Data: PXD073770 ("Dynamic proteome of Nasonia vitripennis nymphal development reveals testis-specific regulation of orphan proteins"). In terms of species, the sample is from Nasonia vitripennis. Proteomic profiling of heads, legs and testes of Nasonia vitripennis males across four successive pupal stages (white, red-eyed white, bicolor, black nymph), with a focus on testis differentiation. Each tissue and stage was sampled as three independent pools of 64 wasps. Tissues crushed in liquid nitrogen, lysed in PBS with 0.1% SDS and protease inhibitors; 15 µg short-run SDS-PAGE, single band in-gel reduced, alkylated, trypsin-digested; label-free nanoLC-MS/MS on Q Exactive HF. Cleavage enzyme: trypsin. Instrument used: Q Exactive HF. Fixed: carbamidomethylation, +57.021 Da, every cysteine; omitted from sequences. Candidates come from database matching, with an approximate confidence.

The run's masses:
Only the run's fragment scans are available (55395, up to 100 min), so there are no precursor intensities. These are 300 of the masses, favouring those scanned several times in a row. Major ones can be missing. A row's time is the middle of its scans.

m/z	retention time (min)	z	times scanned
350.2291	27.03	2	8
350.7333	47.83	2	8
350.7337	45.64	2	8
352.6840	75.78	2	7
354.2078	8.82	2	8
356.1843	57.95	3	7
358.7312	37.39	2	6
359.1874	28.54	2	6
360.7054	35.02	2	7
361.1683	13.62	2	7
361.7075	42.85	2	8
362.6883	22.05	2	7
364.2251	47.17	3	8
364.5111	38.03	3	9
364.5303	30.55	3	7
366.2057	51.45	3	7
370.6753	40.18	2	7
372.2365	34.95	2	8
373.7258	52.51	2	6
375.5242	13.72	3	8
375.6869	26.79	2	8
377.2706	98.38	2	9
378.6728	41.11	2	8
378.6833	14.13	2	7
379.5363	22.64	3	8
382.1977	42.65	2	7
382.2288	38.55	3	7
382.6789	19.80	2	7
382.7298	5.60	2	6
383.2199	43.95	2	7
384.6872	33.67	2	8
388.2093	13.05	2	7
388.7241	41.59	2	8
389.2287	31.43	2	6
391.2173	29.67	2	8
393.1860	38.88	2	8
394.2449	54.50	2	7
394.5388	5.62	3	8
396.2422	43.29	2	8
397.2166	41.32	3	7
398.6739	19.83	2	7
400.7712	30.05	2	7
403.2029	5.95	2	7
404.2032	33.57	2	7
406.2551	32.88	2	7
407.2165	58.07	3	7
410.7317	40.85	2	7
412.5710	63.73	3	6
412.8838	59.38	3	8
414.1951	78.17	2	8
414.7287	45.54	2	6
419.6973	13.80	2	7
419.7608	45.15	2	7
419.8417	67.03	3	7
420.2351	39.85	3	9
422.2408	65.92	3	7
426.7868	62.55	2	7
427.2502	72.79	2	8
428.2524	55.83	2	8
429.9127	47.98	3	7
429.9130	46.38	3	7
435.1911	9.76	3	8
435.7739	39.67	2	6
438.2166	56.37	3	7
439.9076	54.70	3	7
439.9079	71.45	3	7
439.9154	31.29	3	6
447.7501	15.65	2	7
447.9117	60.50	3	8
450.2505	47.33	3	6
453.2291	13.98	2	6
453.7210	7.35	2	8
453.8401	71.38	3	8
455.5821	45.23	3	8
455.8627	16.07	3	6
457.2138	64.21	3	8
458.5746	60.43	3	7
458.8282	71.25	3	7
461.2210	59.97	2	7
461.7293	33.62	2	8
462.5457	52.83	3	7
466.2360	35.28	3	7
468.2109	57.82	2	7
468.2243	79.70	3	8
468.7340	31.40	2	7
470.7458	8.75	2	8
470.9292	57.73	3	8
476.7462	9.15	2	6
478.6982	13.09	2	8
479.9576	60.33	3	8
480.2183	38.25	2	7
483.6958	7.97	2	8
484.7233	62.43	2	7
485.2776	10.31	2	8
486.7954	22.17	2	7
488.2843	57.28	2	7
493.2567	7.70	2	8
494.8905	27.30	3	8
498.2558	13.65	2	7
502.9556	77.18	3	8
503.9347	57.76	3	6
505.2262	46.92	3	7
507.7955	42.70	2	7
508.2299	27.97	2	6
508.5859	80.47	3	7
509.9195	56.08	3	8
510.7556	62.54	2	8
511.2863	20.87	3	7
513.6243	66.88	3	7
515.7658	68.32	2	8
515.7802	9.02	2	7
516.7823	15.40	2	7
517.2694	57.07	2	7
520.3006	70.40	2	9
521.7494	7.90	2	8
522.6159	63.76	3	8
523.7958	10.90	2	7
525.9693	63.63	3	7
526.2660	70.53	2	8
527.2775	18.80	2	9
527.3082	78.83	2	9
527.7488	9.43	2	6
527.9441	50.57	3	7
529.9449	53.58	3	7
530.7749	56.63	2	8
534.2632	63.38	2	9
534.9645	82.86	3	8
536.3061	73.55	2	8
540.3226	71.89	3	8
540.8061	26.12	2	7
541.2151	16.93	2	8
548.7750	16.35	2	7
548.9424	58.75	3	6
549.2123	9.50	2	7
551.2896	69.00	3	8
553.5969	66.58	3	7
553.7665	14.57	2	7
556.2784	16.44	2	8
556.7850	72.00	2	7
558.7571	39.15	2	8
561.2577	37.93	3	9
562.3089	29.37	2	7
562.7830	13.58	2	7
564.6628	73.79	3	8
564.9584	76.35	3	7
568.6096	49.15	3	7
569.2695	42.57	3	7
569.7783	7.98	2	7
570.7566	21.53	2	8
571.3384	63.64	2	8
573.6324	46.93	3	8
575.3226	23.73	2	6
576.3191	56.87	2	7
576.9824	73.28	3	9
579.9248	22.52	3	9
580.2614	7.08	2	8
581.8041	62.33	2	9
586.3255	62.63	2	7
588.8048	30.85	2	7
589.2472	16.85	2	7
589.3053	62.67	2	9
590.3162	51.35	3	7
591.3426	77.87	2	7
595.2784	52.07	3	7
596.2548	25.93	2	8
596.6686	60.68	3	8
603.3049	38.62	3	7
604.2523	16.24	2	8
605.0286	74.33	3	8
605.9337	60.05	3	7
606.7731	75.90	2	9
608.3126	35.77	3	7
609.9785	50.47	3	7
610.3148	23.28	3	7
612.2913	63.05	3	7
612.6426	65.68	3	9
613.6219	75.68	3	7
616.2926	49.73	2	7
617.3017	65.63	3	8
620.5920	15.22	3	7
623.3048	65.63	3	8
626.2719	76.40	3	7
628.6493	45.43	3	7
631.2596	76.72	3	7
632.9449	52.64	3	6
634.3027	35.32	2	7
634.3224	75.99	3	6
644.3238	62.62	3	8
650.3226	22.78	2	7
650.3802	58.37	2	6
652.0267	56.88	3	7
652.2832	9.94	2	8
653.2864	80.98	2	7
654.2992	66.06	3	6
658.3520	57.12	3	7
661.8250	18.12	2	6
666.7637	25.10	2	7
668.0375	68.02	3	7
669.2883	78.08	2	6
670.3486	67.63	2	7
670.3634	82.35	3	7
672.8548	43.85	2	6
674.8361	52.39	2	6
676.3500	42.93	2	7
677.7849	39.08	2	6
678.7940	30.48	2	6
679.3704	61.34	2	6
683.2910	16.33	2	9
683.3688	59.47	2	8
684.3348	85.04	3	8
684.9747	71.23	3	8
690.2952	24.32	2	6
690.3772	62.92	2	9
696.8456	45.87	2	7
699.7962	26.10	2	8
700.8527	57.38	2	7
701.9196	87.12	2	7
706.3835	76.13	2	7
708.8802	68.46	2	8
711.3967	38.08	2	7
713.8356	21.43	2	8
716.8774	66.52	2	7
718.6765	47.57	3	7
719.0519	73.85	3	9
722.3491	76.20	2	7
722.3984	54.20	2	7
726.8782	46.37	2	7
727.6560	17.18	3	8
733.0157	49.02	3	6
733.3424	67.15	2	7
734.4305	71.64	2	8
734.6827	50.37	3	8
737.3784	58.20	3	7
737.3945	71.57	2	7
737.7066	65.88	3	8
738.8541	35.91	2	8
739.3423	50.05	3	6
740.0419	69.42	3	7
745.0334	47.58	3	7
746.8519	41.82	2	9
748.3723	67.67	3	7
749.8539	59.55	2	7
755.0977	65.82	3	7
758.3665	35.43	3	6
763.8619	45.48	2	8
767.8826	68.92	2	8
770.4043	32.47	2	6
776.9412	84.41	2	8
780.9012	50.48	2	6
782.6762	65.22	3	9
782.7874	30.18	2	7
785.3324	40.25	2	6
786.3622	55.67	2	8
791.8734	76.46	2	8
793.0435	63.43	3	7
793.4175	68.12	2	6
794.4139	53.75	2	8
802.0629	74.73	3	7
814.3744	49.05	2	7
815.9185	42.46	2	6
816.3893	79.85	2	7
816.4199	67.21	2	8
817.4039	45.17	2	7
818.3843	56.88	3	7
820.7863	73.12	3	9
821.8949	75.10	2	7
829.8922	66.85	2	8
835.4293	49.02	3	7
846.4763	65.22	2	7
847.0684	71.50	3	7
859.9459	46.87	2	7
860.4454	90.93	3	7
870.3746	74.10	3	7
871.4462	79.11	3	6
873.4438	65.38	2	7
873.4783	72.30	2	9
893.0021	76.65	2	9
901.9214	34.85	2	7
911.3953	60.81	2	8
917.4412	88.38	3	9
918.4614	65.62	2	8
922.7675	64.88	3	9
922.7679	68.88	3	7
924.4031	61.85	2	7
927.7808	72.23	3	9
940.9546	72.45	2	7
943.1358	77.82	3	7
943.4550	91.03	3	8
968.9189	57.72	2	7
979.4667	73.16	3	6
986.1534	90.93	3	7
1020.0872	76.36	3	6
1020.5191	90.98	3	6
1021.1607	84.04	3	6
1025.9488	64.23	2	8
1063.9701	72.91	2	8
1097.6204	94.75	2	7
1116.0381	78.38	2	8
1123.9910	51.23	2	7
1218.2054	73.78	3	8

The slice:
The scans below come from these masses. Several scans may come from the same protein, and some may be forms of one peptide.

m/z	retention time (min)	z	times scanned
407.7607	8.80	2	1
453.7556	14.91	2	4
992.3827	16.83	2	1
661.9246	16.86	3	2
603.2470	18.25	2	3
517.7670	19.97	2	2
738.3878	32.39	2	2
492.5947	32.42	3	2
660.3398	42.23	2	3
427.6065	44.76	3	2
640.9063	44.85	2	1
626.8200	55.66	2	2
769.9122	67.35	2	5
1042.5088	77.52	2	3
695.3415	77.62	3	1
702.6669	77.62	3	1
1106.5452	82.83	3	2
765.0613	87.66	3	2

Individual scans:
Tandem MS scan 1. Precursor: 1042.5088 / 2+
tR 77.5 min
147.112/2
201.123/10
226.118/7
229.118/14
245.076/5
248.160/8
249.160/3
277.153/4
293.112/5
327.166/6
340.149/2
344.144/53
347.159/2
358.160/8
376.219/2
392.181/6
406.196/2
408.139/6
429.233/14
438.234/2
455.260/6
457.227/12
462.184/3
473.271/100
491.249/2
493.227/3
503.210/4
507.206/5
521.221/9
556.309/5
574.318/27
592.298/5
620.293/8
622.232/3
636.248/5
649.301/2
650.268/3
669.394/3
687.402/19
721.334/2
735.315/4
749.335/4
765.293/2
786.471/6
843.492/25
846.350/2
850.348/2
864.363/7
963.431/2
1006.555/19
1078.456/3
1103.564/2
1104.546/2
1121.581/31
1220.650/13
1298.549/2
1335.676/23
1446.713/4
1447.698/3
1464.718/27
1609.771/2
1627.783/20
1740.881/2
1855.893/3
Possible peptides:
1. VEDLYEDVDYGVLTPQTK (near certain)
Source protein: Alpha-galactosidase (100117222, A0A7M7LJT6)
Explained peaks: y1 (147.112), a2 (201.123), PQ internal (226.118), b2 (229.118), ED internal (245.076), y2 (248.160), LY-CO internal (249.160), LY internal (277.153), YE internal (293.112), TPQ internal (327.166), EDL-H2O internal (340.149), b3 (344.144), EDL internal (358.160), y3 (376.219), DLY internal (392.181), LYE internal (406.196), YED internal (408.139), a4 (429.233), y4-H2O (455.260), b4 (457.227), y4 (473.271), YEDV internal (507.206), EDLY internal (521.221), y5-H2O (556.309), y5 (574.318), a5 (592.298), b5 (620.293), y6-H2O (669.394), y6 (687.402), a6 (721.334), b6 (749.335), y7 (786.471), y8 (843.492), b7-H2O (846.350), b7 (864.363), b8 (963.431), y9 (1006.555), b9 (1078.456), y10-H2O (1103.564), y10-NH3 (1104.546), y10 (1121.581), y11 (1220.650), b11 (1298.549), y12 (1335.676), y13-H2O (1446.713), y13-NH3 (1447.698), y13 (1464.718), y14-H2O (1609.771), y14 (1627.783), y15 (1740.881), y16 (1855.893)

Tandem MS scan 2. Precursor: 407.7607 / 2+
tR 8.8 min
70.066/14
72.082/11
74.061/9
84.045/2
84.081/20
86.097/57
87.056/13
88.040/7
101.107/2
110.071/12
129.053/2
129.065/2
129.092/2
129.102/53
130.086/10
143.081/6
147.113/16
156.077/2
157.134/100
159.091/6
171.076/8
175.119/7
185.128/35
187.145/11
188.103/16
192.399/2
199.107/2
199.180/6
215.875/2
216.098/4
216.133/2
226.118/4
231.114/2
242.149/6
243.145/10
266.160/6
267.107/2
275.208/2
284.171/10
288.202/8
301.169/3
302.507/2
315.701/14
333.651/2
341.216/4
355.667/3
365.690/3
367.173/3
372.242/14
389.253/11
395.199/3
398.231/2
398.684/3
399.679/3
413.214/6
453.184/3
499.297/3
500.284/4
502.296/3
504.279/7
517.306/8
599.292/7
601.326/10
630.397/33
Possible peptides:
1. AILQNKK (near certain)
Source protein: Alpha-galactosidase (100117222, A0A7M7LJT6)
Explained peaks: Q-NH3 immonium (84.045), K-NH3 immonium (84.081), L/I immonium (86.097), N immonium (87.056), K immonium (101.107), y1-H2O (129.102), y1-NH3 (130.086), y1 (147.113), a2 (157.134), b2 (185.128), LQ internal (242.149), NK internal (243.145), y2 (275.208), y5(2+) (315.701), y6(2+) (372.242), y3 (389.253), y4-H2O (499.297), y4-NH3 (500.284), y4 (517.306), y5 (630.397)

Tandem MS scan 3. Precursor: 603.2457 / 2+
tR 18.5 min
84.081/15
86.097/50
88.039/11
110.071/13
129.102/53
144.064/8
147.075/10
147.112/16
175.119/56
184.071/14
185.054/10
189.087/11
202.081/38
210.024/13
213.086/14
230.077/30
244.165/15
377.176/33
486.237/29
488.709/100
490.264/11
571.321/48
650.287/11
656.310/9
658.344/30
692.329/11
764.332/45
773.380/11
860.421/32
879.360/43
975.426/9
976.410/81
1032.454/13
Possible peptides:
1. NDPDNCISDR (near certain)
Source protein: Alpha-galactosidase (100117222, A0A7M7LJT6)
Explained peaks: L/I immonium (86.097), D immonium (88.039), y1 (175.119), a2 (202.081), DP internal (213.086), b2 (230.077), y3 (377.176), y8(2+) (488.709), y4 (490.264), y5 (650.287), y6 (764.332), y7 (879.360), y8 (976.410)

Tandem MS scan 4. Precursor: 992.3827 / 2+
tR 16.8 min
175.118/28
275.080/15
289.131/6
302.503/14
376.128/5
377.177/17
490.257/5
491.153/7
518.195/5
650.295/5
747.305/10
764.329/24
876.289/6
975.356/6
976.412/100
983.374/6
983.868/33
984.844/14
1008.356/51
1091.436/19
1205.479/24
Compared with scan 3, the neutral mass is about 778.27 Da heavier. Recurring here: scan 3's y1, y3, y4, y5, y6 and y8. Shifted by that mass: scan 3's b2 to 1008.356 (b8 here).
Possible peptides:
1. CNTDCKNDPDNCISDR (near certain)
Source protein: Alpha-galactosidase (100117222, A0A7M7LJT6)
Explained peaks: y1 (175.118), b2 (275.080), CK internal (289.131), b3 (376.128), y3 (377.177), y4 (490.257), b4 (491.153), y5 (650.295), y12(2+) (747.305), y6 (764.329), b7-NH3 (876.289), y8 (976.412), precursor-H2O(2+) (983.374), precursor-NH3(2+) (983.868), b8 (1008.356), y9 (1091.436), y10 (1205.479)

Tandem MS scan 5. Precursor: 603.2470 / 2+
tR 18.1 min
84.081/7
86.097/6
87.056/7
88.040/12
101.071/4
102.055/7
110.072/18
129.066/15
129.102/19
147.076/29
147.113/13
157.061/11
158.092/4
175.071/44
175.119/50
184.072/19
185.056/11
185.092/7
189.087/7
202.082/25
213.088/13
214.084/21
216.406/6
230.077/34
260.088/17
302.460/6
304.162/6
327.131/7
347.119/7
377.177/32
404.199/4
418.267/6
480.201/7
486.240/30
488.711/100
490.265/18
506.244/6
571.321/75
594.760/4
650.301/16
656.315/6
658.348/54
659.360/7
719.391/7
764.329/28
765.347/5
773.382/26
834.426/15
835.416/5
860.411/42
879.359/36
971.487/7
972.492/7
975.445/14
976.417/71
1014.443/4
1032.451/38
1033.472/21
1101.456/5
Same precursor as scan 3 and at about the same time. The peaks in common include that scan's y1, y3, y4, y5, y6, y7, y8 and y8(2+).
Possible peptides:
1. NDPDNCISDR (near certain)
Source protein: Alpha-galactosidase (100117222, A0A7M7LJT6)
Explained peaks: L/I immonium (86.097), a1 (87.056), D immonium (88.040), y1-NH3 (158.092), y1 (175.119), a2 (202.082), b2 (230.077), b3 (327.131), y3 (377.177), y8-NH3(2+) (480.201), y8(2+) (488.711), y4 (490.265), y5 (650.301), y6 (764.329), y7 (879.359), y8 (976.417)
Probable co-eluting peptide: SSGDSDSPGLER, charge 2, m/z 603.77; its peaks: b2 (175.071), y2 (304.162), b4 (347.119), y5 (571.321), y6 (658.348), y7 (773.382), y8 (860.411)

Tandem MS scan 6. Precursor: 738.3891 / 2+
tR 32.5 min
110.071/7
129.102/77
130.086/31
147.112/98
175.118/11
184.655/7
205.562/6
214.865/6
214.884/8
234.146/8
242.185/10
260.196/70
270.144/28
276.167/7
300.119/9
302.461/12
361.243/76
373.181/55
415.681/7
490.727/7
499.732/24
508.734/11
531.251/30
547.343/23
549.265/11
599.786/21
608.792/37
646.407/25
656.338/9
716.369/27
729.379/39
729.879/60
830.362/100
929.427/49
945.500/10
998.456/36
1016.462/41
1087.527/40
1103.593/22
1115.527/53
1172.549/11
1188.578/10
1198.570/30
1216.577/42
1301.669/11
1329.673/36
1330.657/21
Possible peptides:
1. RTDGTPSDVSVTLK (near certain)
Source protein: Alpha-galactosidase (100117222, A0A7M7LJT6)
Explained peaks: y1-H2O (129.102), y1-NH3 (130.086), y1 (147.112), y2-H2O (242.185), y2 (260.196), PSD internal (300.119), y3 (361.243), b3 (373.181), b8(2+) (415.681), b10-H2O(2+) (499.732), b10(2+) (508.734), b5 (531.251), y5 (547.343), b11-H2O(2+) (549.265), b12-H2O(2+) (599.786), b12(2+) (608.792), y6 (646.407), precursor-H2O(2+) (729.379), precursor-NH3(2+) (729.879), b8 (830.362), b9 (929.427), b10-H2O (998.456), b10 (1016.462), a11 (1087.527), y11 (1103.593), b11 (1115.527), a12 (1188.578), b12-H2O (1198.570), b12 (1216.577)

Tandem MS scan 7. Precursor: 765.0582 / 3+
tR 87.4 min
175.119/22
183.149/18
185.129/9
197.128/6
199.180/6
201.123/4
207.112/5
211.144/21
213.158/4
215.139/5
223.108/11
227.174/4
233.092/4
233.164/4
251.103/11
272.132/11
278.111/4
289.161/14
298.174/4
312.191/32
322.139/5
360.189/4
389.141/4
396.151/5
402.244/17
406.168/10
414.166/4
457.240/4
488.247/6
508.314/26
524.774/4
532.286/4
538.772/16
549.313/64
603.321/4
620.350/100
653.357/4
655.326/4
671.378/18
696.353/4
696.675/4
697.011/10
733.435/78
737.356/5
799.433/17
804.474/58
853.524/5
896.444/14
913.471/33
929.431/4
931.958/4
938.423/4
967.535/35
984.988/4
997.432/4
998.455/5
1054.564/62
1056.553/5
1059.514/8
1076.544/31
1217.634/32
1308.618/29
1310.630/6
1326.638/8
Possible peptides:
1. PITPVYQNYYSYAIAFLNR (near certain)
Source protein: Alpha-galactosidase (100117222, A0A7M7LJT6)
Explained peaks: y1 (175.119), a2 (183.149), AI internal (185.129), PV internal (197.128), b2 (211.144), IT internal (215.139), YS-CO internal (223.108), YS-H2O internal (233.092), YS internal (251.103), y2-NH3 (272.132), NY internal (278.111), y2 (289.161), TPV internal (298.174), b3 (312.191), SYA internal (322.139), PVY internal (360.189), y3 (402.244), YQN internal (406.168), YYS internal (414.166), PVYQ internal (488.247), b5 (508.314), y4-NH3 (532.286), y4 (549.313), y5-NH3 (603.321), y5 (620.350), b6-H2O (653.357), b6 (671.378), y6 (733.435), b7 (799.433), y7 (804.474), b8-NH3 (896.444), b8 (913.471), y8 (967.535), y9 (1054.564), b9-NH3 (1059.514), b9 (1076.544), y10 (1217.634), b11-H2O (1308.618), b11 (1326.638)

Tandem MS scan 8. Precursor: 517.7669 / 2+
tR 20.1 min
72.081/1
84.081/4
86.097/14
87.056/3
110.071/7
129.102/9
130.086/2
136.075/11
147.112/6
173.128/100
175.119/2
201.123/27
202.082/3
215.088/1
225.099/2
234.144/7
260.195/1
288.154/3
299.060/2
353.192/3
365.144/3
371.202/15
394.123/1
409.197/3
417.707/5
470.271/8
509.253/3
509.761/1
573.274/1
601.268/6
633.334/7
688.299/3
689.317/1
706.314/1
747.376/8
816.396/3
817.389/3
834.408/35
Possible peptides:
1. SLSNYVHSK (near certain)
Source protein: Alpha-galactosidase (100117222, A0A7M7LJT6)
Explained peaks: V immonium (72.081), K-NH3 immonium (84.081), L/I immonium (86.097), N immonium (87.056), H immonium (110.071), y1-H2O (129.102), y1-NH3 (130.086), Y immonium (136.075), y1 (147.112), a2 (173.128), b2 (201.123), SN internal (202.082), HS internal (225.099), y2 (234.144), b3 (288.154), y3-H2O (353.192), SNY internal (365.144), y3 (371.202), y7-NH3(2+) (409.197), y7(2+) (417.707), y4 (470.271), precursor-NH3(2+) (509.253), y5 (633.334), y6 (747.376), y7-H2O (816.396), y7-NH3 (817.389), y7 (834.408)

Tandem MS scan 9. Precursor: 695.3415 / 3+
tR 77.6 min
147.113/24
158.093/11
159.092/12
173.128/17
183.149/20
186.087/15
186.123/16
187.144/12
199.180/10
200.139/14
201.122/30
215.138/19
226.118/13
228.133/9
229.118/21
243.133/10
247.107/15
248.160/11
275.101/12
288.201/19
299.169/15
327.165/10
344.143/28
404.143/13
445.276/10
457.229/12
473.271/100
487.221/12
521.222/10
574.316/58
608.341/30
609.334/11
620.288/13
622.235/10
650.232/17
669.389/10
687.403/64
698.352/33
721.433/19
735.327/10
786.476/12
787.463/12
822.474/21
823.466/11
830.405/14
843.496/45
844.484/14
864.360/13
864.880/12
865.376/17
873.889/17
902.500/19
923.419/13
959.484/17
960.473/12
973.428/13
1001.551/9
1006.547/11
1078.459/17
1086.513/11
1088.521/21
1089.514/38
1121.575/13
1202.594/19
Same neutral mass as scan 1, in a different charge state and at about the same time. The peaks in common include scan 1's y2, y4, y5, y6, y7, y8, y9 and y10.
Possible peptides:
1. VEDLYEDVDYGVLTPQTK (near certain)
Source protein: Alpha-galactosidase (100117222, A0A7M7LJT6)
Explained peaks: y1 (147.113), LT-CO internal (187.144), a2 (201.122), LT internal (215.138), PQ internal (226.118), y4-H2O(2+) (228.133), b2 (229.118), y2 (248.160), TPQ internal (327.165), b3 (344.143), b4 (457.229), y4 (473.271), EDLY internal (521.222), y5 (574.316), b5 (620.288), y6-H2O (669.389), y6 (687.403), y7 (786.476), y8 (843.496), b7 (864.360), y9 (1006.547), b9 (1078.459), y10 (1121.575)

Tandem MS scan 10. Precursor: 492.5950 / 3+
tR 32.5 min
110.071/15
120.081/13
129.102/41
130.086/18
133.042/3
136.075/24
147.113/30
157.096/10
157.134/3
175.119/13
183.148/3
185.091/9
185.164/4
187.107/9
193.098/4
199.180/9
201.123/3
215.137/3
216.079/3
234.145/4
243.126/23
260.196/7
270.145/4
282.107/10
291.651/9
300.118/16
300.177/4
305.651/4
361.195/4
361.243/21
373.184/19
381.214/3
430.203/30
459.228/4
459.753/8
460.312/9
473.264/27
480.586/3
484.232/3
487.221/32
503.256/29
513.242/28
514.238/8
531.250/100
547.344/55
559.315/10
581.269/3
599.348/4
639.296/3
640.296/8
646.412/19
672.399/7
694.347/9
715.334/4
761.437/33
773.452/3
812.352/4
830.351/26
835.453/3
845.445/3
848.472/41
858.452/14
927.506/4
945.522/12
The same neutral mass as scan 6, at another charge and at about the same time. Shared peaks include scan 6's b3, b5, y1, y2, y3, y5 and y6.
Possible peptides:
1. RTDGTPSDVSVTLK (near certain)
Source protein: Alpha-galactosidase (100117222, A0A7M7LJT6)
Explained peaks: y1-H2O (129.102), y1-NH3 (130.086), y1 (147.113), PS-CO internal (157.096), PS internal (185.091), VS internal (187.107), VT internal (201.123), TL internal (215.137), y2 (260.196), PSD-H2O internal (282.107), PSD internal (300.118), b6-H2O(2+) (305.651), y3 (361.243), b3 (373.184), b4 (430.203), y4 (460.312), y9(2+) (473.264), a5 (503.256), b5-H2O (513.242), b5 (531.250), y5 (547.344), y6 (646.412), b7 (715.334), y7 (761.437), b8-H2O (812.352), y8 (848.472), y9-H2O (927.506), y9 (945.522)

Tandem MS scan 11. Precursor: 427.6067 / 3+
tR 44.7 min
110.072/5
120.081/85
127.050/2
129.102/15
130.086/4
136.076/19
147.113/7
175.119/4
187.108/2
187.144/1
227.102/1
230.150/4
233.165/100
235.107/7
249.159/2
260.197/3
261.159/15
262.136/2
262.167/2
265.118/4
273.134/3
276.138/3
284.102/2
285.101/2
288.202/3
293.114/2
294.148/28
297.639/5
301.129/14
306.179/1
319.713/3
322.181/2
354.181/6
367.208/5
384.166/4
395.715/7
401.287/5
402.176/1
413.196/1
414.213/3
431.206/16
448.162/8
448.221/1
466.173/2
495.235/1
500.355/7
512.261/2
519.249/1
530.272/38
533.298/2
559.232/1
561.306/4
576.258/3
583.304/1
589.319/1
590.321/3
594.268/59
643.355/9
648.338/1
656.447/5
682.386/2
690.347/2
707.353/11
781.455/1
Possible peptides:
1. VKVNPSGVVILR (very likely)
Source protein: Alpha-galactosidase (100117222, A0A7M7LJT6)
Explained peaks: y1 (175.119), b5-NH3(2+) (261.159), y2 (288.202), y3 (401.287), y4 (500.355), y6 (656.447), b7 (682.386), b8 (781.455)

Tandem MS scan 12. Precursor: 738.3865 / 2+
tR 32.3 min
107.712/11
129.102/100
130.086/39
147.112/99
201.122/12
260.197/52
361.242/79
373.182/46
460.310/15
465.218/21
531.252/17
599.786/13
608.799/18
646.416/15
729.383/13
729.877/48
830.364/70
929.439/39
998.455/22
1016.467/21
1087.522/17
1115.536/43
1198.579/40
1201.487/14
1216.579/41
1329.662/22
The same neutral mass as scan 10, at another charge and at about the same time. Shared peaks include scan 10's b3, b5, y1, y2, y3, y4 and y6.
Possible peptides:
1. RTDGTPSDVSVTLK (near certain)
Source protein: Alpha-galactosidase (100117222, A0A7M7LJT6)
Explained peaks: y1-H2O (129.102), y1-NH3 (130.086), y1 (147.112), VT internal (201.122), y2 (260.197), y3 (361.242), b3 (373.182), y4 (460.310), b9(2+) (465.218), b5 (531.252), b12-H2O(2+) (599.786), b12(2+) (608.799), y6 (646.416), precursor-H2O(2+) (729.383), precursor-NH3(2+) (729.877), b8 (830.364), b9 (929.439), b10-H2O (998.455), b10 (1016.467), b11 (1115.536), b12-H2O (1198.579), b12 (1216.579), b13 (1329.662)

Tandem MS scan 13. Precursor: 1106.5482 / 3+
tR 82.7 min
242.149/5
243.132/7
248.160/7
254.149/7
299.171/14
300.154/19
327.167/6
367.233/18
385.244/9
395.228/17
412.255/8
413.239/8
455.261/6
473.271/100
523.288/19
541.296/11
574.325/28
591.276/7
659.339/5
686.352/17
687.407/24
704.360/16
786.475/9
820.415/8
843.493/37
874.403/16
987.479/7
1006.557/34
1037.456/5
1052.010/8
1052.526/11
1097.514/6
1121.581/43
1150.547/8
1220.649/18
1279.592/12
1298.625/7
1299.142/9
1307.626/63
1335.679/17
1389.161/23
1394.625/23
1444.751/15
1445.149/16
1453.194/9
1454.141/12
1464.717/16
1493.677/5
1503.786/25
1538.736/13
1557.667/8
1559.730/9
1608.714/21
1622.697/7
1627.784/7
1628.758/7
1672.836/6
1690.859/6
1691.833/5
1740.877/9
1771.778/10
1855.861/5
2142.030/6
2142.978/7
Relative to scan 1, the neutral mass is about 1233.62 Da heavier. Shared peaks include scan 1's y8, y9, y10, y11, y12, y13, y14 and y15. Shifted by that mass: that scan's b4 to 1690.859 (b15 here).
Possible peptides:
1. ELGLQYPGGYRVEDLYEDVDYGVLTPQTK (near certain)
Source protein: Alpha-galactosidase (100117222, A0A7M7LJT6)
Explained peaks: LQ internal (242.149), b2 (243.132), y2 (248.160), GLQ internal (299.171), b3 (300.154), TPQ internal (327.167), a4 (385.244), b4-H2O (395.228), LGLQ internal (412.255), b4 (413.239), y4-H2O (455.261), y4 (473.271), b5-H2O (523.288), b5 (541.296), y5 (574.325), y12-H2O(2+) (659.339), b6-H2O (686.352), y6 (687.407), b6 (704.360), y7 (786.475), y8 (843.493), y9 (1006.557), y10 (1121.581), y11 (1220.649), y23-H2O(2+) (1298.625), y23(2+) (1307.626), y12 (1335.679), y24(2+) (1389.161), y25(2+) (1453.194), y13 (1464.717), b14-H2O (1559.730), y14 (1627.784), b15-H2O (1672.836), b15 (1690.859), y15 (1740.877)

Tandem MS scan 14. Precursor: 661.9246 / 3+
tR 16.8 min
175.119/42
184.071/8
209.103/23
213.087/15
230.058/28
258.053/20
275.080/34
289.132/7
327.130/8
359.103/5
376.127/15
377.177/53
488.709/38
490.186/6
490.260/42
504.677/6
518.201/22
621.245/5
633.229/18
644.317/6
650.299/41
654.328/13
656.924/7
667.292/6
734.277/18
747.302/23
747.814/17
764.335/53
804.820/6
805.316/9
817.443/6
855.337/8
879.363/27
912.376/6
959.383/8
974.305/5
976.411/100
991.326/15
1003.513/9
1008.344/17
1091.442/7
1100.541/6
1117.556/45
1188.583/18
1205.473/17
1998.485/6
Same neutral mass as scan 4, at another charge and at about the same time. Shared peaks include that scan's y3, y4, y5, y6, y8, y9, y10 and y12(2+).
Possible peptides:
1. CNTDCKNDPDNCISDR (near certain)
Source protein: Alpha-galactosidase (100117222, A0A7M7LJT6)
Explained peaks: y1 (175.119), DP internal (213.087), b2-NH3 (258.053), b2 (275.080), CK internal (289.132), NDP internal (327.130), b3-NH3 (359.103), b3 (376.127), y3 (377.177), y8(2+) (488.709), y4 (490.260), b8(2+) (504.677), DCKN internal (518.201), y5 (650.299), y11(2+) (667.292), y12(2+) (747.302), y6 (764.335), y13(2+) (804.820), y13(2+) isotope (805.316), y14(2+) (855.337), y7 (879.363), y15(2+) (912.376), y8-NH3 (959.383), y8 (976.411), b8-NH3 (991.326), b8 (1008.344), y9 (1091.442), y10 (1205.473)

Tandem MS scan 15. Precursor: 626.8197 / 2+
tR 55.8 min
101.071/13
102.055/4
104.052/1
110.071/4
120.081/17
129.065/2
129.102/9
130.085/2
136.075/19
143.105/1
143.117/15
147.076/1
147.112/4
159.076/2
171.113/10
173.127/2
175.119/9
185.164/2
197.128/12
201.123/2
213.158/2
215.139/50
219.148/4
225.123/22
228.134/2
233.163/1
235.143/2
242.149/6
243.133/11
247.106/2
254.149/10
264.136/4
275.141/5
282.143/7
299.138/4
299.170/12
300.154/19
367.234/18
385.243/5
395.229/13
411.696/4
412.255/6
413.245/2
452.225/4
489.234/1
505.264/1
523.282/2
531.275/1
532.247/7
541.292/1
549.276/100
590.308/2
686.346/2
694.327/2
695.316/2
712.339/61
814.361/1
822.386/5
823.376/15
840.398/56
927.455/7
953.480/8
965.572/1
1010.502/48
Against scan 13, the neutral mass is about 2065.00 Da lighter. Shared peaks include that scan's b2, b3 and b5.
Possible peptides:
1. ELGLQYPGGYR (near certain)
Source protein: Alpha-galactosidase (100117222, A0A7M7LJT6)
Explained peaks: Q immonium (101.071), a1 (102.055), Y immonium (136.075), LG-CO internal (143.117), LG internal (171.113), y1 (175.119), a2 (215.139), b2-H2O (225.123), LQ internal (242.149), b2 (243.133), y5(2+) (275.141), b3-H2O (282.143), GLQ internal (299.170), b3 (300.154), b4-H2O (395.229), LGLQ internal (412.255), y4 (452.225), b5-H2O (523.282), y5-NH3 (532.247), b5 (541.292), y5 (549.276), b6-H2O (686.346), y6-NH3 (695.316), y6 (712.339), y7-NH3 (823.376), y7 (840.398), y8 (953.480), y9 (1010.502)

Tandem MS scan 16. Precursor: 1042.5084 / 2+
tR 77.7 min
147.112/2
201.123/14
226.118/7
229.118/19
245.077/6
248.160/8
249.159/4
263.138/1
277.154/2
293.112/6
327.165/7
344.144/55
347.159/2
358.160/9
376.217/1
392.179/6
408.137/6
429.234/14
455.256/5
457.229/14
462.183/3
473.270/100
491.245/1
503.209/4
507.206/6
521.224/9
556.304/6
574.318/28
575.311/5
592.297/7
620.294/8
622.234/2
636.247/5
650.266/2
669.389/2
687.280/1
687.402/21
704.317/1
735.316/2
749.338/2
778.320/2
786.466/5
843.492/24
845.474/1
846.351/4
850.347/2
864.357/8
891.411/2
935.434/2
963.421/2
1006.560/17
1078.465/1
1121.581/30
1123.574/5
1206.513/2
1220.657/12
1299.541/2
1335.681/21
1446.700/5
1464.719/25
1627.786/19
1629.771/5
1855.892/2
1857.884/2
The same neutral mass as scan 9, at another charge and at about the same time. Shared peaks include that scan's y2, y4, y5, y6, y7, y8, y9 and y10.
Possible peptides:
1. VEDLYEDVDYGVLTPQTK (near certain)
Source protein: Alpha-galactosidase (100117222, A0A7M7LJT6)
Explained peaks: y1 (147.112), a2 (201.123), PQ internal (226.118), b2 (229.118), ED internal (245.077), y2 (248.160), LY-CO internal (249.159), LY internal (277.154), YE internal (293.112), TPQ internal (327.165), b3 (344.144), EDL internal (358.160), y3 (376.217), DLY internal (392.179), YED internal (408.137), a4 (429.234), y4-H2O (455.256), b4 (457.229), y4 (473.270), YEDV internal (507.206), EDLY internal (521.224), y5-H2O (556.304), y5 (574.318), a5 (592.297), b5 (620.294), y6-H2O (669.389), y6 (687.402), b6 (749.338), y7 (786.466), y8 (843.492), b7-H2O (846.351), b7 (864.357), a8 (935.434), b8 (963.421), y9 (1006.560), b9 (1078.465), y10 (1121.581), y11 (1220.657), y12 (1335.681), y13-H2O (1446.700), y13 (1464.719), y14 (1627.786), y16 (1855.892)

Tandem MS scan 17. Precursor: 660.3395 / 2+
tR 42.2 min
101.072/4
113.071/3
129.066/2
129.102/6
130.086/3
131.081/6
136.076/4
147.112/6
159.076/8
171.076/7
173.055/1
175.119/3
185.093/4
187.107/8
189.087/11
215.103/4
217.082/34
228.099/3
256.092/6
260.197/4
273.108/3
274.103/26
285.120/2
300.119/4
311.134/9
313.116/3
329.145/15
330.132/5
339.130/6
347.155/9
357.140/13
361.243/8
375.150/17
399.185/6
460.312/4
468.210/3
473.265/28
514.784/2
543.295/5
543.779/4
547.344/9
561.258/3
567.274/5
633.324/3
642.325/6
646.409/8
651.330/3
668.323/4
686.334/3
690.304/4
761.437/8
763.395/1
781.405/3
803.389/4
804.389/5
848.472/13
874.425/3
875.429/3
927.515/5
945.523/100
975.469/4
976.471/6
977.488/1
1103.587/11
Relative to scan 12, this peptide measures about 156.09 Da lighter. Recurring here: that scan's y1, y2, y3, y4 and y6. Moved by the same mass: that scan's b3 to 217.082 (b2 here), b5 to 375.150 (b4 here).
Possible peptides:
1. TDGTPSDVSVTLK (near certain)
Source protein: Alpha-galactosidase (100117222, A0A7M7LJT6)
Explained peaks: y1-H2O (129.102), y1-NH3 (130.086), GT-CO internal (131.081), y1 (147.112), GT internal (159.076), DG internal (173.055), PS internal (185.093), VS internal (187.107), a2 (189.087), b2 (217.082), b3-H2O (256.092), y2 (260.197), b3 (274.103), PSD internal (300.119), a4 (347.155), b4-H2O (357.140), y3 (361.243), b4 (375.150), PSDV internal (399.185), y4 (460.312), y9(2+) (473.265), y10-H2O(2+) (514.784), y11-H2O(2+) (543.295), y5 (547.344), y6 (646.409), precursor-H2O(2+) (651.330), y7 (761.437), y8 (848.472), y9-H2O (927.515), y9 (945.523), y11 (1103.587)
Probable co-eluting peptide: DVQTALEEEQR, charge 2, m/z 659.32; its peaks: y1 (175.119), b2 (215.103), y4 (561.258), y5 (690.304), y6 (803.389), y7 (874.425), y8 (975.469)

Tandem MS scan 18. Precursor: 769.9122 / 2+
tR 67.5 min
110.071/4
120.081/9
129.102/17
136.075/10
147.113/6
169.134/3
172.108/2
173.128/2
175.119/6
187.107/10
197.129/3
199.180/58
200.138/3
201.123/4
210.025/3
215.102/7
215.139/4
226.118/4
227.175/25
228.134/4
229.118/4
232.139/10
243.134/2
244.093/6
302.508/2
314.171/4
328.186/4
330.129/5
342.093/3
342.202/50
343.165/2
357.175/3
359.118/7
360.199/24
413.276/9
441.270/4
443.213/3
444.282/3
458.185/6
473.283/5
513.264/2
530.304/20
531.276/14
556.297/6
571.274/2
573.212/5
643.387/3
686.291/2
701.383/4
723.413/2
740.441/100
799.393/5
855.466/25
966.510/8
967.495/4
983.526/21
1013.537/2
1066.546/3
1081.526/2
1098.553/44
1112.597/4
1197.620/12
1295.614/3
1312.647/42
Possible peptides:
1. IIDVDQDPLGIQGR (near certain)
Source protein: Alpha-galactosidase (100117222, A0A7M7LJT6)
Explained peaks: y1 (175.119), DV-CO internal (187.107), a2 (199.180), ID-CO internal (201.123), DV internal (215.102), b2 (227.175), ID internal (229.118), y2 (232.139), DQ internal (244.093), IDV internal (328.186), DVD internal (330.129), b3 (342.202), DQD internal (359.118), y3 (360.199), a4 (413.276), b4 (441.270), IDVD internal (443.213), DVDQ internal (458.185), y4 (473.283), y5 (530.304), b5 (556.297), y6 (643.387), y7-NH3 (723.413), y7 (740.441), y8 (855.466), y9 (983.526), b10 (1066.546), y10-NH3 (1081.526), y10 (1098.553), y11 (1197.620), y12-NH3 (1295.614), y12 (1312.647)

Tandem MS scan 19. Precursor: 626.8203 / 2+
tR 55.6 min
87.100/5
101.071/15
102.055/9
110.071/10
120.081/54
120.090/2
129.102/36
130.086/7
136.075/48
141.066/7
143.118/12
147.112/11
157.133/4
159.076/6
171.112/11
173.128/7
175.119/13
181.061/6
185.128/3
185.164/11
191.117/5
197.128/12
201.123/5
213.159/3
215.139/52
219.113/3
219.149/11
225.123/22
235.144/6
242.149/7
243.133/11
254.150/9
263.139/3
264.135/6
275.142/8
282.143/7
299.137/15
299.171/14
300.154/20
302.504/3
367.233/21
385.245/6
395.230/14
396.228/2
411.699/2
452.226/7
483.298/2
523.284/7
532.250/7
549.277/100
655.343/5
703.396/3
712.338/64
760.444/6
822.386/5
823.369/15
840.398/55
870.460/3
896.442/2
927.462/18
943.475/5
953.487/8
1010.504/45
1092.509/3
The same precursor as scan 15 and at about the same time. The peaks in common include that scan's y1, y4, y5, y5(2+), y6, y7, y8 and y9.
Possible peptides:
1. ELGLQYPGGYR (near certain)
Source protein: Alpha-galactosidase (100117222, A0A7M7LJT6)
Explained peaks: Q immonium (101.071), a1 (102.055), Y immonium (136.075), LG-CO internal (143.118), LG internal (171.112), y1 (175.119), a2 (215.139), b2-H2O (225.123), LQ internal (242.149), b2 (243.133), y5(2+) (275.142), b3-H2O (282.143), GLQ internal (299.171), b3 (300.154), b4-H2O (395.230), y4 (452.226), b5-H2O (523.284), y5-NH3 (532.250), y5 (549.277), y6 (712.338), y7-NH3 (823.369), y7 (840.398), y8 (953.487), y9 (1010.504)

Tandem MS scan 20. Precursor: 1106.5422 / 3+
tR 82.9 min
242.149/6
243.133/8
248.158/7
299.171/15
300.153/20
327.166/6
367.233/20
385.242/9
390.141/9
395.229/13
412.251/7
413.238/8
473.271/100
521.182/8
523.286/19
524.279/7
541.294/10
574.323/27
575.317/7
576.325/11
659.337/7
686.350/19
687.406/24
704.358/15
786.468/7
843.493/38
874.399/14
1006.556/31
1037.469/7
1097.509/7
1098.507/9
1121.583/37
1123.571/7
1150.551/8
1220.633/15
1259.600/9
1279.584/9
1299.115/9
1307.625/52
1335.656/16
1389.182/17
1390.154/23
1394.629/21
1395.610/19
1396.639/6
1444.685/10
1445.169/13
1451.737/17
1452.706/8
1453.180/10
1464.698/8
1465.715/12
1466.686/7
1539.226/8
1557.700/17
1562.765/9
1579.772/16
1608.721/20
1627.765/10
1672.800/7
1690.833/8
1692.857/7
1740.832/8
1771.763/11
The same precursor as scan 13 and at about the same time. Recurring here: scan 13's y10, y11, y12, y13, y14, y23(2+), y24(2+) and y25(2+).
Possible peptides:
1. ELGLQYPGGYRVEDLYEDVDYGVLTPQTK (near certain)
Source protein: Alpha-galactosidase (100117222, A0A7M7LJT6)
Explained peaks: LQ internal (242.149), b2 (243.133), y2 (248.158), GLQ internal (299.171), b3 (300.153), TPQ internal (327.166), a4 (385.242), b4-H2O (395.229), LGLQ internal (412.251), b4 (413.238), y4 (473.271), b5-H2O (523.286), b5-NH3 (524.279), b5 (541.294), y5 (574.323), y12-H2O(2+) (659.337), b6-H2O (686.350), y6 (687.406), b6 (704.358), y7 (786.468), y8 (843.493), y9 (1006.556), y10 (1121.583), y11 (1220.633), y23-NH3(2+) (1299.115), y23(2+) (1307.625), y12 (1335.656), y24(2+) (1389.182), y25-NH3(2+) (1444.685), y25(2+) (1453.180), y13 (1464.698), y14 (1627.765), b15-H2O (1672.800), b15 (1690.833), y15 (1740.832)

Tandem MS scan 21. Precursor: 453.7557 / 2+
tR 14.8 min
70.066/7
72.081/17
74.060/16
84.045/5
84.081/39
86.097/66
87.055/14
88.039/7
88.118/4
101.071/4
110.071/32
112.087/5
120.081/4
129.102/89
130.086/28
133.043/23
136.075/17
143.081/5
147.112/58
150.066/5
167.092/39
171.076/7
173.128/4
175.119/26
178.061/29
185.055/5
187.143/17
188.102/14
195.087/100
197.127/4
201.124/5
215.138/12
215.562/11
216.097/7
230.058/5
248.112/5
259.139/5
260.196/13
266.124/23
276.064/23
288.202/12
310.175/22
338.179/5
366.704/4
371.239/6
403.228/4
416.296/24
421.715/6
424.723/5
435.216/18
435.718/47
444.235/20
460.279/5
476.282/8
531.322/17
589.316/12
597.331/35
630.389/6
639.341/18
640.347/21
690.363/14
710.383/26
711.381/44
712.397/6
Possible peptides:
1. TIRPEYK (very likely)
Source protein: Alpha-galactosidase (100117222, A0A7M7LJT6)
Explained peaks: P immonium (70.066), a1 (74.060), E-H2O immonium (84.045), K-NH3 immonium (84.081), L/I immonium (86.097), R-NH3 immonium (112.087), y1-H2O (129.102), y1-NH3 (130.086), Y immonium (136.075), y1 (147.112), a2 (187.143), b2-H2O (197.127), b2 (215.138), y2 (310.175), y5-NH3(2+) (338.179), b3 (371.239), y6(2+) (403.228), b5 (597.331)

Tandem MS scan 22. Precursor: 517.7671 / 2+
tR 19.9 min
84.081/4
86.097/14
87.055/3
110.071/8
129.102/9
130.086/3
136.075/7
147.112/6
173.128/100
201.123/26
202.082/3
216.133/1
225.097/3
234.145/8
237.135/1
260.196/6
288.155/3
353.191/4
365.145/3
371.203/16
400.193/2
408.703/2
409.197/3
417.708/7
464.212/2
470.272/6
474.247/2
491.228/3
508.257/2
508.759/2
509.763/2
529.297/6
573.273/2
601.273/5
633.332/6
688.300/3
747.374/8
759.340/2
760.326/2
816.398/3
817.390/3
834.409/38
The same precursor as scan 8 and at about the same time. Shared peaks include scan 8's y1, y2, y3, y4, y5, y6, y7 and y7(2+).
Possible peptides:
1. SLSNYVHSK (near certain)
Source protein: Alpha-galactosidase (100117222, A0A7M7LJT6)
Explained peaks: K-NH3 immonium (84.081), L/I immonium (86.097), N immonium (87.055), H immonium (110.071), y1-H2O (129.102), y1-NH3 (130.086), Y immonium (136.075), y1 (147.112), a2 (173.128), b2 (201.123), SN internal (202.082), y2-H2O (216.133), HS internal (225.097), y2 (234.145), VH internal (237.135), b3 (288.155), y3-H2O (353.191), SNY internal (365.145), y3 (371.203), y7-H2O(2+) (408.703), y7-NH3(2+) (409.197), y7(2+) (417.708), SNYV internal (464.212), y4 (470.272), y8(2+) (474.247), precursor-H2O(2+) (508.759), y5 (633.332), y6 (747.374), y7-H2O (816.398), y7-NH3 (817.390), y7 (834.409)

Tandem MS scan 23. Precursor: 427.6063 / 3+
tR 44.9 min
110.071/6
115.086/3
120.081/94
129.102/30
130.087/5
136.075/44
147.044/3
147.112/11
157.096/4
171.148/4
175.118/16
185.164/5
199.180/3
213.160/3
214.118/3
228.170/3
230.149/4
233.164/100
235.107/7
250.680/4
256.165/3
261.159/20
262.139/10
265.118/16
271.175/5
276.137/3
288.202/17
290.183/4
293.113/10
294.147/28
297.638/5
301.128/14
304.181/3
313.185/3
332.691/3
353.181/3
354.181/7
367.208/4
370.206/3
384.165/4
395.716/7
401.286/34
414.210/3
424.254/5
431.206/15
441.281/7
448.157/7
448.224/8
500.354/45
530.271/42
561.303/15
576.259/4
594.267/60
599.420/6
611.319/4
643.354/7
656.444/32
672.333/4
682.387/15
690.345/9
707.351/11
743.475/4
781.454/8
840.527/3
The same precursor as scan 11 and at about the same time. Shared peaks include that scan's b7, b8, y1, y2, y3, y4 and y6.
Possible peptides:
1. VKVNPSGVVILR (near certain)
Source protein: Alpha-galactosidase (100117222, A0A7M7LJT6)
Explained peaks: y1 (175.118), b2 (228.170), y4(2+) (250.680), GVV internal (256.165), b5-NH3(2+) (261.159), y2-NH3 (271.175), y2 (288.202), b6-H2O(2+) (304.181), b6(2+) (313.185), b7-H2O(2+) (332.691), y3 (401.286), b4-NH3 (424.254), b4 (441.281), y4 (500.354), y5 (599.420), y6 (656.444), b7 (682.387), y7 (743.475), b8 (781.454), y8 (840.527)

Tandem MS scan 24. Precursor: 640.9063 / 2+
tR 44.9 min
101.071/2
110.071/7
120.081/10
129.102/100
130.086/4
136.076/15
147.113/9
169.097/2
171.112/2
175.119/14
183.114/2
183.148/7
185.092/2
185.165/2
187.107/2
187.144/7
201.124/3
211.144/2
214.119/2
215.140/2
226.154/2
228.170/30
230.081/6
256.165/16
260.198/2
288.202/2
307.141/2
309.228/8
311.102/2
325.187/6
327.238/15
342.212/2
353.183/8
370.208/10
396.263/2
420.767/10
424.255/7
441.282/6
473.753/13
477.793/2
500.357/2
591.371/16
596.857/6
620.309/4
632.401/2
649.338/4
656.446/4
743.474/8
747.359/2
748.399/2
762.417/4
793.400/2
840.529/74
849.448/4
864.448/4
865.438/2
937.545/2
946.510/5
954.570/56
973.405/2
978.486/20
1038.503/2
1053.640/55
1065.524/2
The same neutral mass as scan 11, in a different charge state and at about the same time. The peaks in common include scan 11's y1, y2, y4 and y6.
Possible peptides:
1. VKVNPSGVVILR (near certain)
Source protein: Alpha-galactosidase (100117222, A0A7M7LJT6)
Explained peaks: y1 (175.119), PS internal (185.092), b2-NH3 (211.144), VN internal (214.119), b2 (228.170), GVV internal (256.165), y2 (288.202), b3-H2O (309.228), b3 (327.238), KVN internal (342.212), y8(2+) (420.767), b4-NH3 (424.255), b4 (441.282), y9(2+) (477.793), y4 (500.357), y11(2+) (591.371), y6 (656.446), y7 (743.474), y8 (840.529), y9-NH3 (937.545), y9 (954.570), y10 (1053.640)

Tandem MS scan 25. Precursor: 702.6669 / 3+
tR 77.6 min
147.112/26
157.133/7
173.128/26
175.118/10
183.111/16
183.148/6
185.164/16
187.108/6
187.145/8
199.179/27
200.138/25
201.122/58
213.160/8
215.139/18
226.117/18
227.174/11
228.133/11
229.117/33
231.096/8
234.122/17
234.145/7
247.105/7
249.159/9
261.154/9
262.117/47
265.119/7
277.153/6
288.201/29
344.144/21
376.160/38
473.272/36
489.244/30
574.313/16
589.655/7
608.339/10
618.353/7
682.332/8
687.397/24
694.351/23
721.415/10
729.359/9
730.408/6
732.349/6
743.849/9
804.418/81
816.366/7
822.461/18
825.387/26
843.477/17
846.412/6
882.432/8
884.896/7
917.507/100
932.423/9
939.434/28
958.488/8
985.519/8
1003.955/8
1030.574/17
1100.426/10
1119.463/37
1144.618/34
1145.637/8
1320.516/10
Compared with scan 1, the neutral mass is about 21.98 Da heavier. The peaks in common include that scan's b2, b3, y1, y4, y5, y6 and y8. Moved by the same mass: that scan's b9 to 1100.426, b11 to 1320.516.
Possible peptides:
1. VEDLYEDVDYGVLTPQTK plus a sodium ion in place of a proton (+21.982 Da), site not determined (very likely)
Source protein: Alpha-galactosidase (100117222, A0A7M7LJT6)
Explained peaks: y1 (147.112), a2 (201.122), y4-H2O(2+) (228.133), b2 (229.117), b3 (344.144), y4 (473.272), y5 (574.313), y6 (687.397), y13(2+) (743.849), y14-H2O(2+) (816.366), y14(2+) (825.387), y8 (843.477), y16(2+) (939.434), y17(2+) (1003.955), b9 (1100.426), b11 (1320.516)

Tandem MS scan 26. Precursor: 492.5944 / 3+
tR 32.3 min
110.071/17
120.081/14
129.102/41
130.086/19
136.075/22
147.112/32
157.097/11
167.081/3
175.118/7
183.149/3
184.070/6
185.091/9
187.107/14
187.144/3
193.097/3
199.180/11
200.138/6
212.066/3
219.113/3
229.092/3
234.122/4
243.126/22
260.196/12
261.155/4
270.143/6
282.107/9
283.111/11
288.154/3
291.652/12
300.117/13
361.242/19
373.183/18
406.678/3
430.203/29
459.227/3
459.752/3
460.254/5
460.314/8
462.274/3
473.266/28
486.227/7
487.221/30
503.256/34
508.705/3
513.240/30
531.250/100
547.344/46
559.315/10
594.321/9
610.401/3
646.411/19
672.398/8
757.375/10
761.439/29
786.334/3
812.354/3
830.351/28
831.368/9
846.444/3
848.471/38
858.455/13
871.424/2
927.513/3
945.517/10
Same precursor as scan 10 and at about the same time. Shared peaks include scan 10's y3, y4, y5, y6, y7, y8, y9 and y9(2+).
Possible peptides:
1. RTDGTPSDVSVTLK (near certain)
Source protein: Alpha-galactosidase (100117222, A0A7M7LJT6)
Explained peaks: y1-H2O (129.102), y1-NH3 (130.086), y1 (147.112), PS-CO internal (157.097), PS-H2O internal (167.081), PS internal (185.091), VS internal (187.107), y2 (260.196), SVT-H2O internal (270.143), PSD-H2O internal (282.107), SVT internal (288.154), PSD internal (300.117), y3 (361.242), b3 (373.183), b8-H2O(2+) (406.678), b4 (430.203), y4 (460.314), y9(2+) (473.266), a5 (503.256), b5-H2O (513.240), b5 (531.250), y5 (547.344), y6 (646.411), y7 (761.439), b8-H2O (812.354), y8 (848.471), y9-H2O (927.513), y9 (945.517)

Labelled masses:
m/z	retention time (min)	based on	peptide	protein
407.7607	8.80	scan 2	AILQNKK	Alpha-galactosidase (A0A7M7LJT6)
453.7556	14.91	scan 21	TIRPEYK	Alpha-galactosidase (A0A7M7LJT6)
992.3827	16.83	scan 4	CNTDCKNDPDNCISDR	Alpha-galactosidase (A0A7M7LJT6)
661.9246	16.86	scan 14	CNTDCKNDPDNCISDR	Alpha-galactosidase (A0A7M7LJT6)
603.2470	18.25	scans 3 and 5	NDPDNCISDR	Alpha-galactosidase (A0A7M7LJT6)
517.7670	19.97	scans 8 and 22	SLSNYVHSK	Alpha-galactosidase (A0A7M7LJT6)
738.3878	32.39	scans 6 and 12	RTDGTPSDVSVTLK	Alpha-galactosidase (A0A7M7LJT6)
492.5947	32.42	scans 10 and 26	RTDGTPSDVSVTLK	Alpha-galactosidase (A0A7M7LJT6)
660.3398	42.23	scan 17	TDGTPSDVSVTLK	Alpha-galactosidase (A0A7M7LJT6)
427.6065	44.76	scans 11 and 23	VKVNPSGVVILR	Alpha-galactosidase (A0A7M7LJT6)
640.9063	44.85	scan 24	VKVNPSGVVILR	Alpha-galactosidase (A0A7M7LJT6)
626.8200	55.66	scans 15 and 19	ELGLQYPGGYR	Alpha-galactosidase (A0A7M7LJT6)
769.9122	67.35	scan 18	IIDVDQDPLGIQGR	Alpha-galactosidase (A0A7M7LJT6)
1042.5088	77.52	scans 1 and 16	VEDLYEDVDYGVLTPQTK	Alpha-galactosidase (A0A7M7LJT6)
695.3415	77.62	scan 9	VEDLYEDVDYGVLTPQTK	Alpha-galactosidase (A0A7M7LJT6)
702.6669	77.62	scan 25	VEDLYEDVDYGVLTPQTK, carrying a sodium ion in place of a proton (+21.982 Da) at an undetermined site	Alpha-galactosidase (A0A7M7LJT6)
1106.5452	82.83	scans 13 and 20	ELGLQYPGGYRVEDLYEDVDYGVLTPQTK	Alpha-galactosidase (A0A7M7LJT6)
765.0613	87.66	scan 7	PITPVYQNYYSYAIAFLNR	Alpha-galactosidase (A0A7M7LJT6)

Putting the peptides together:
- Scans 1, 2, 3, 4, 5, 6, 7, 8, 9, 10, 11, 12, 13, 14, 15, 16, 17, 18, 19, 20, 21, 22, 23, 24, 25 and 26: 13 peptides of Alpha-galactosidase (100117222, A0A7M7LJT6). These scans cover residues 41-56, 108-116, 291-318, 332-393 and 396-407 of its 438 residues.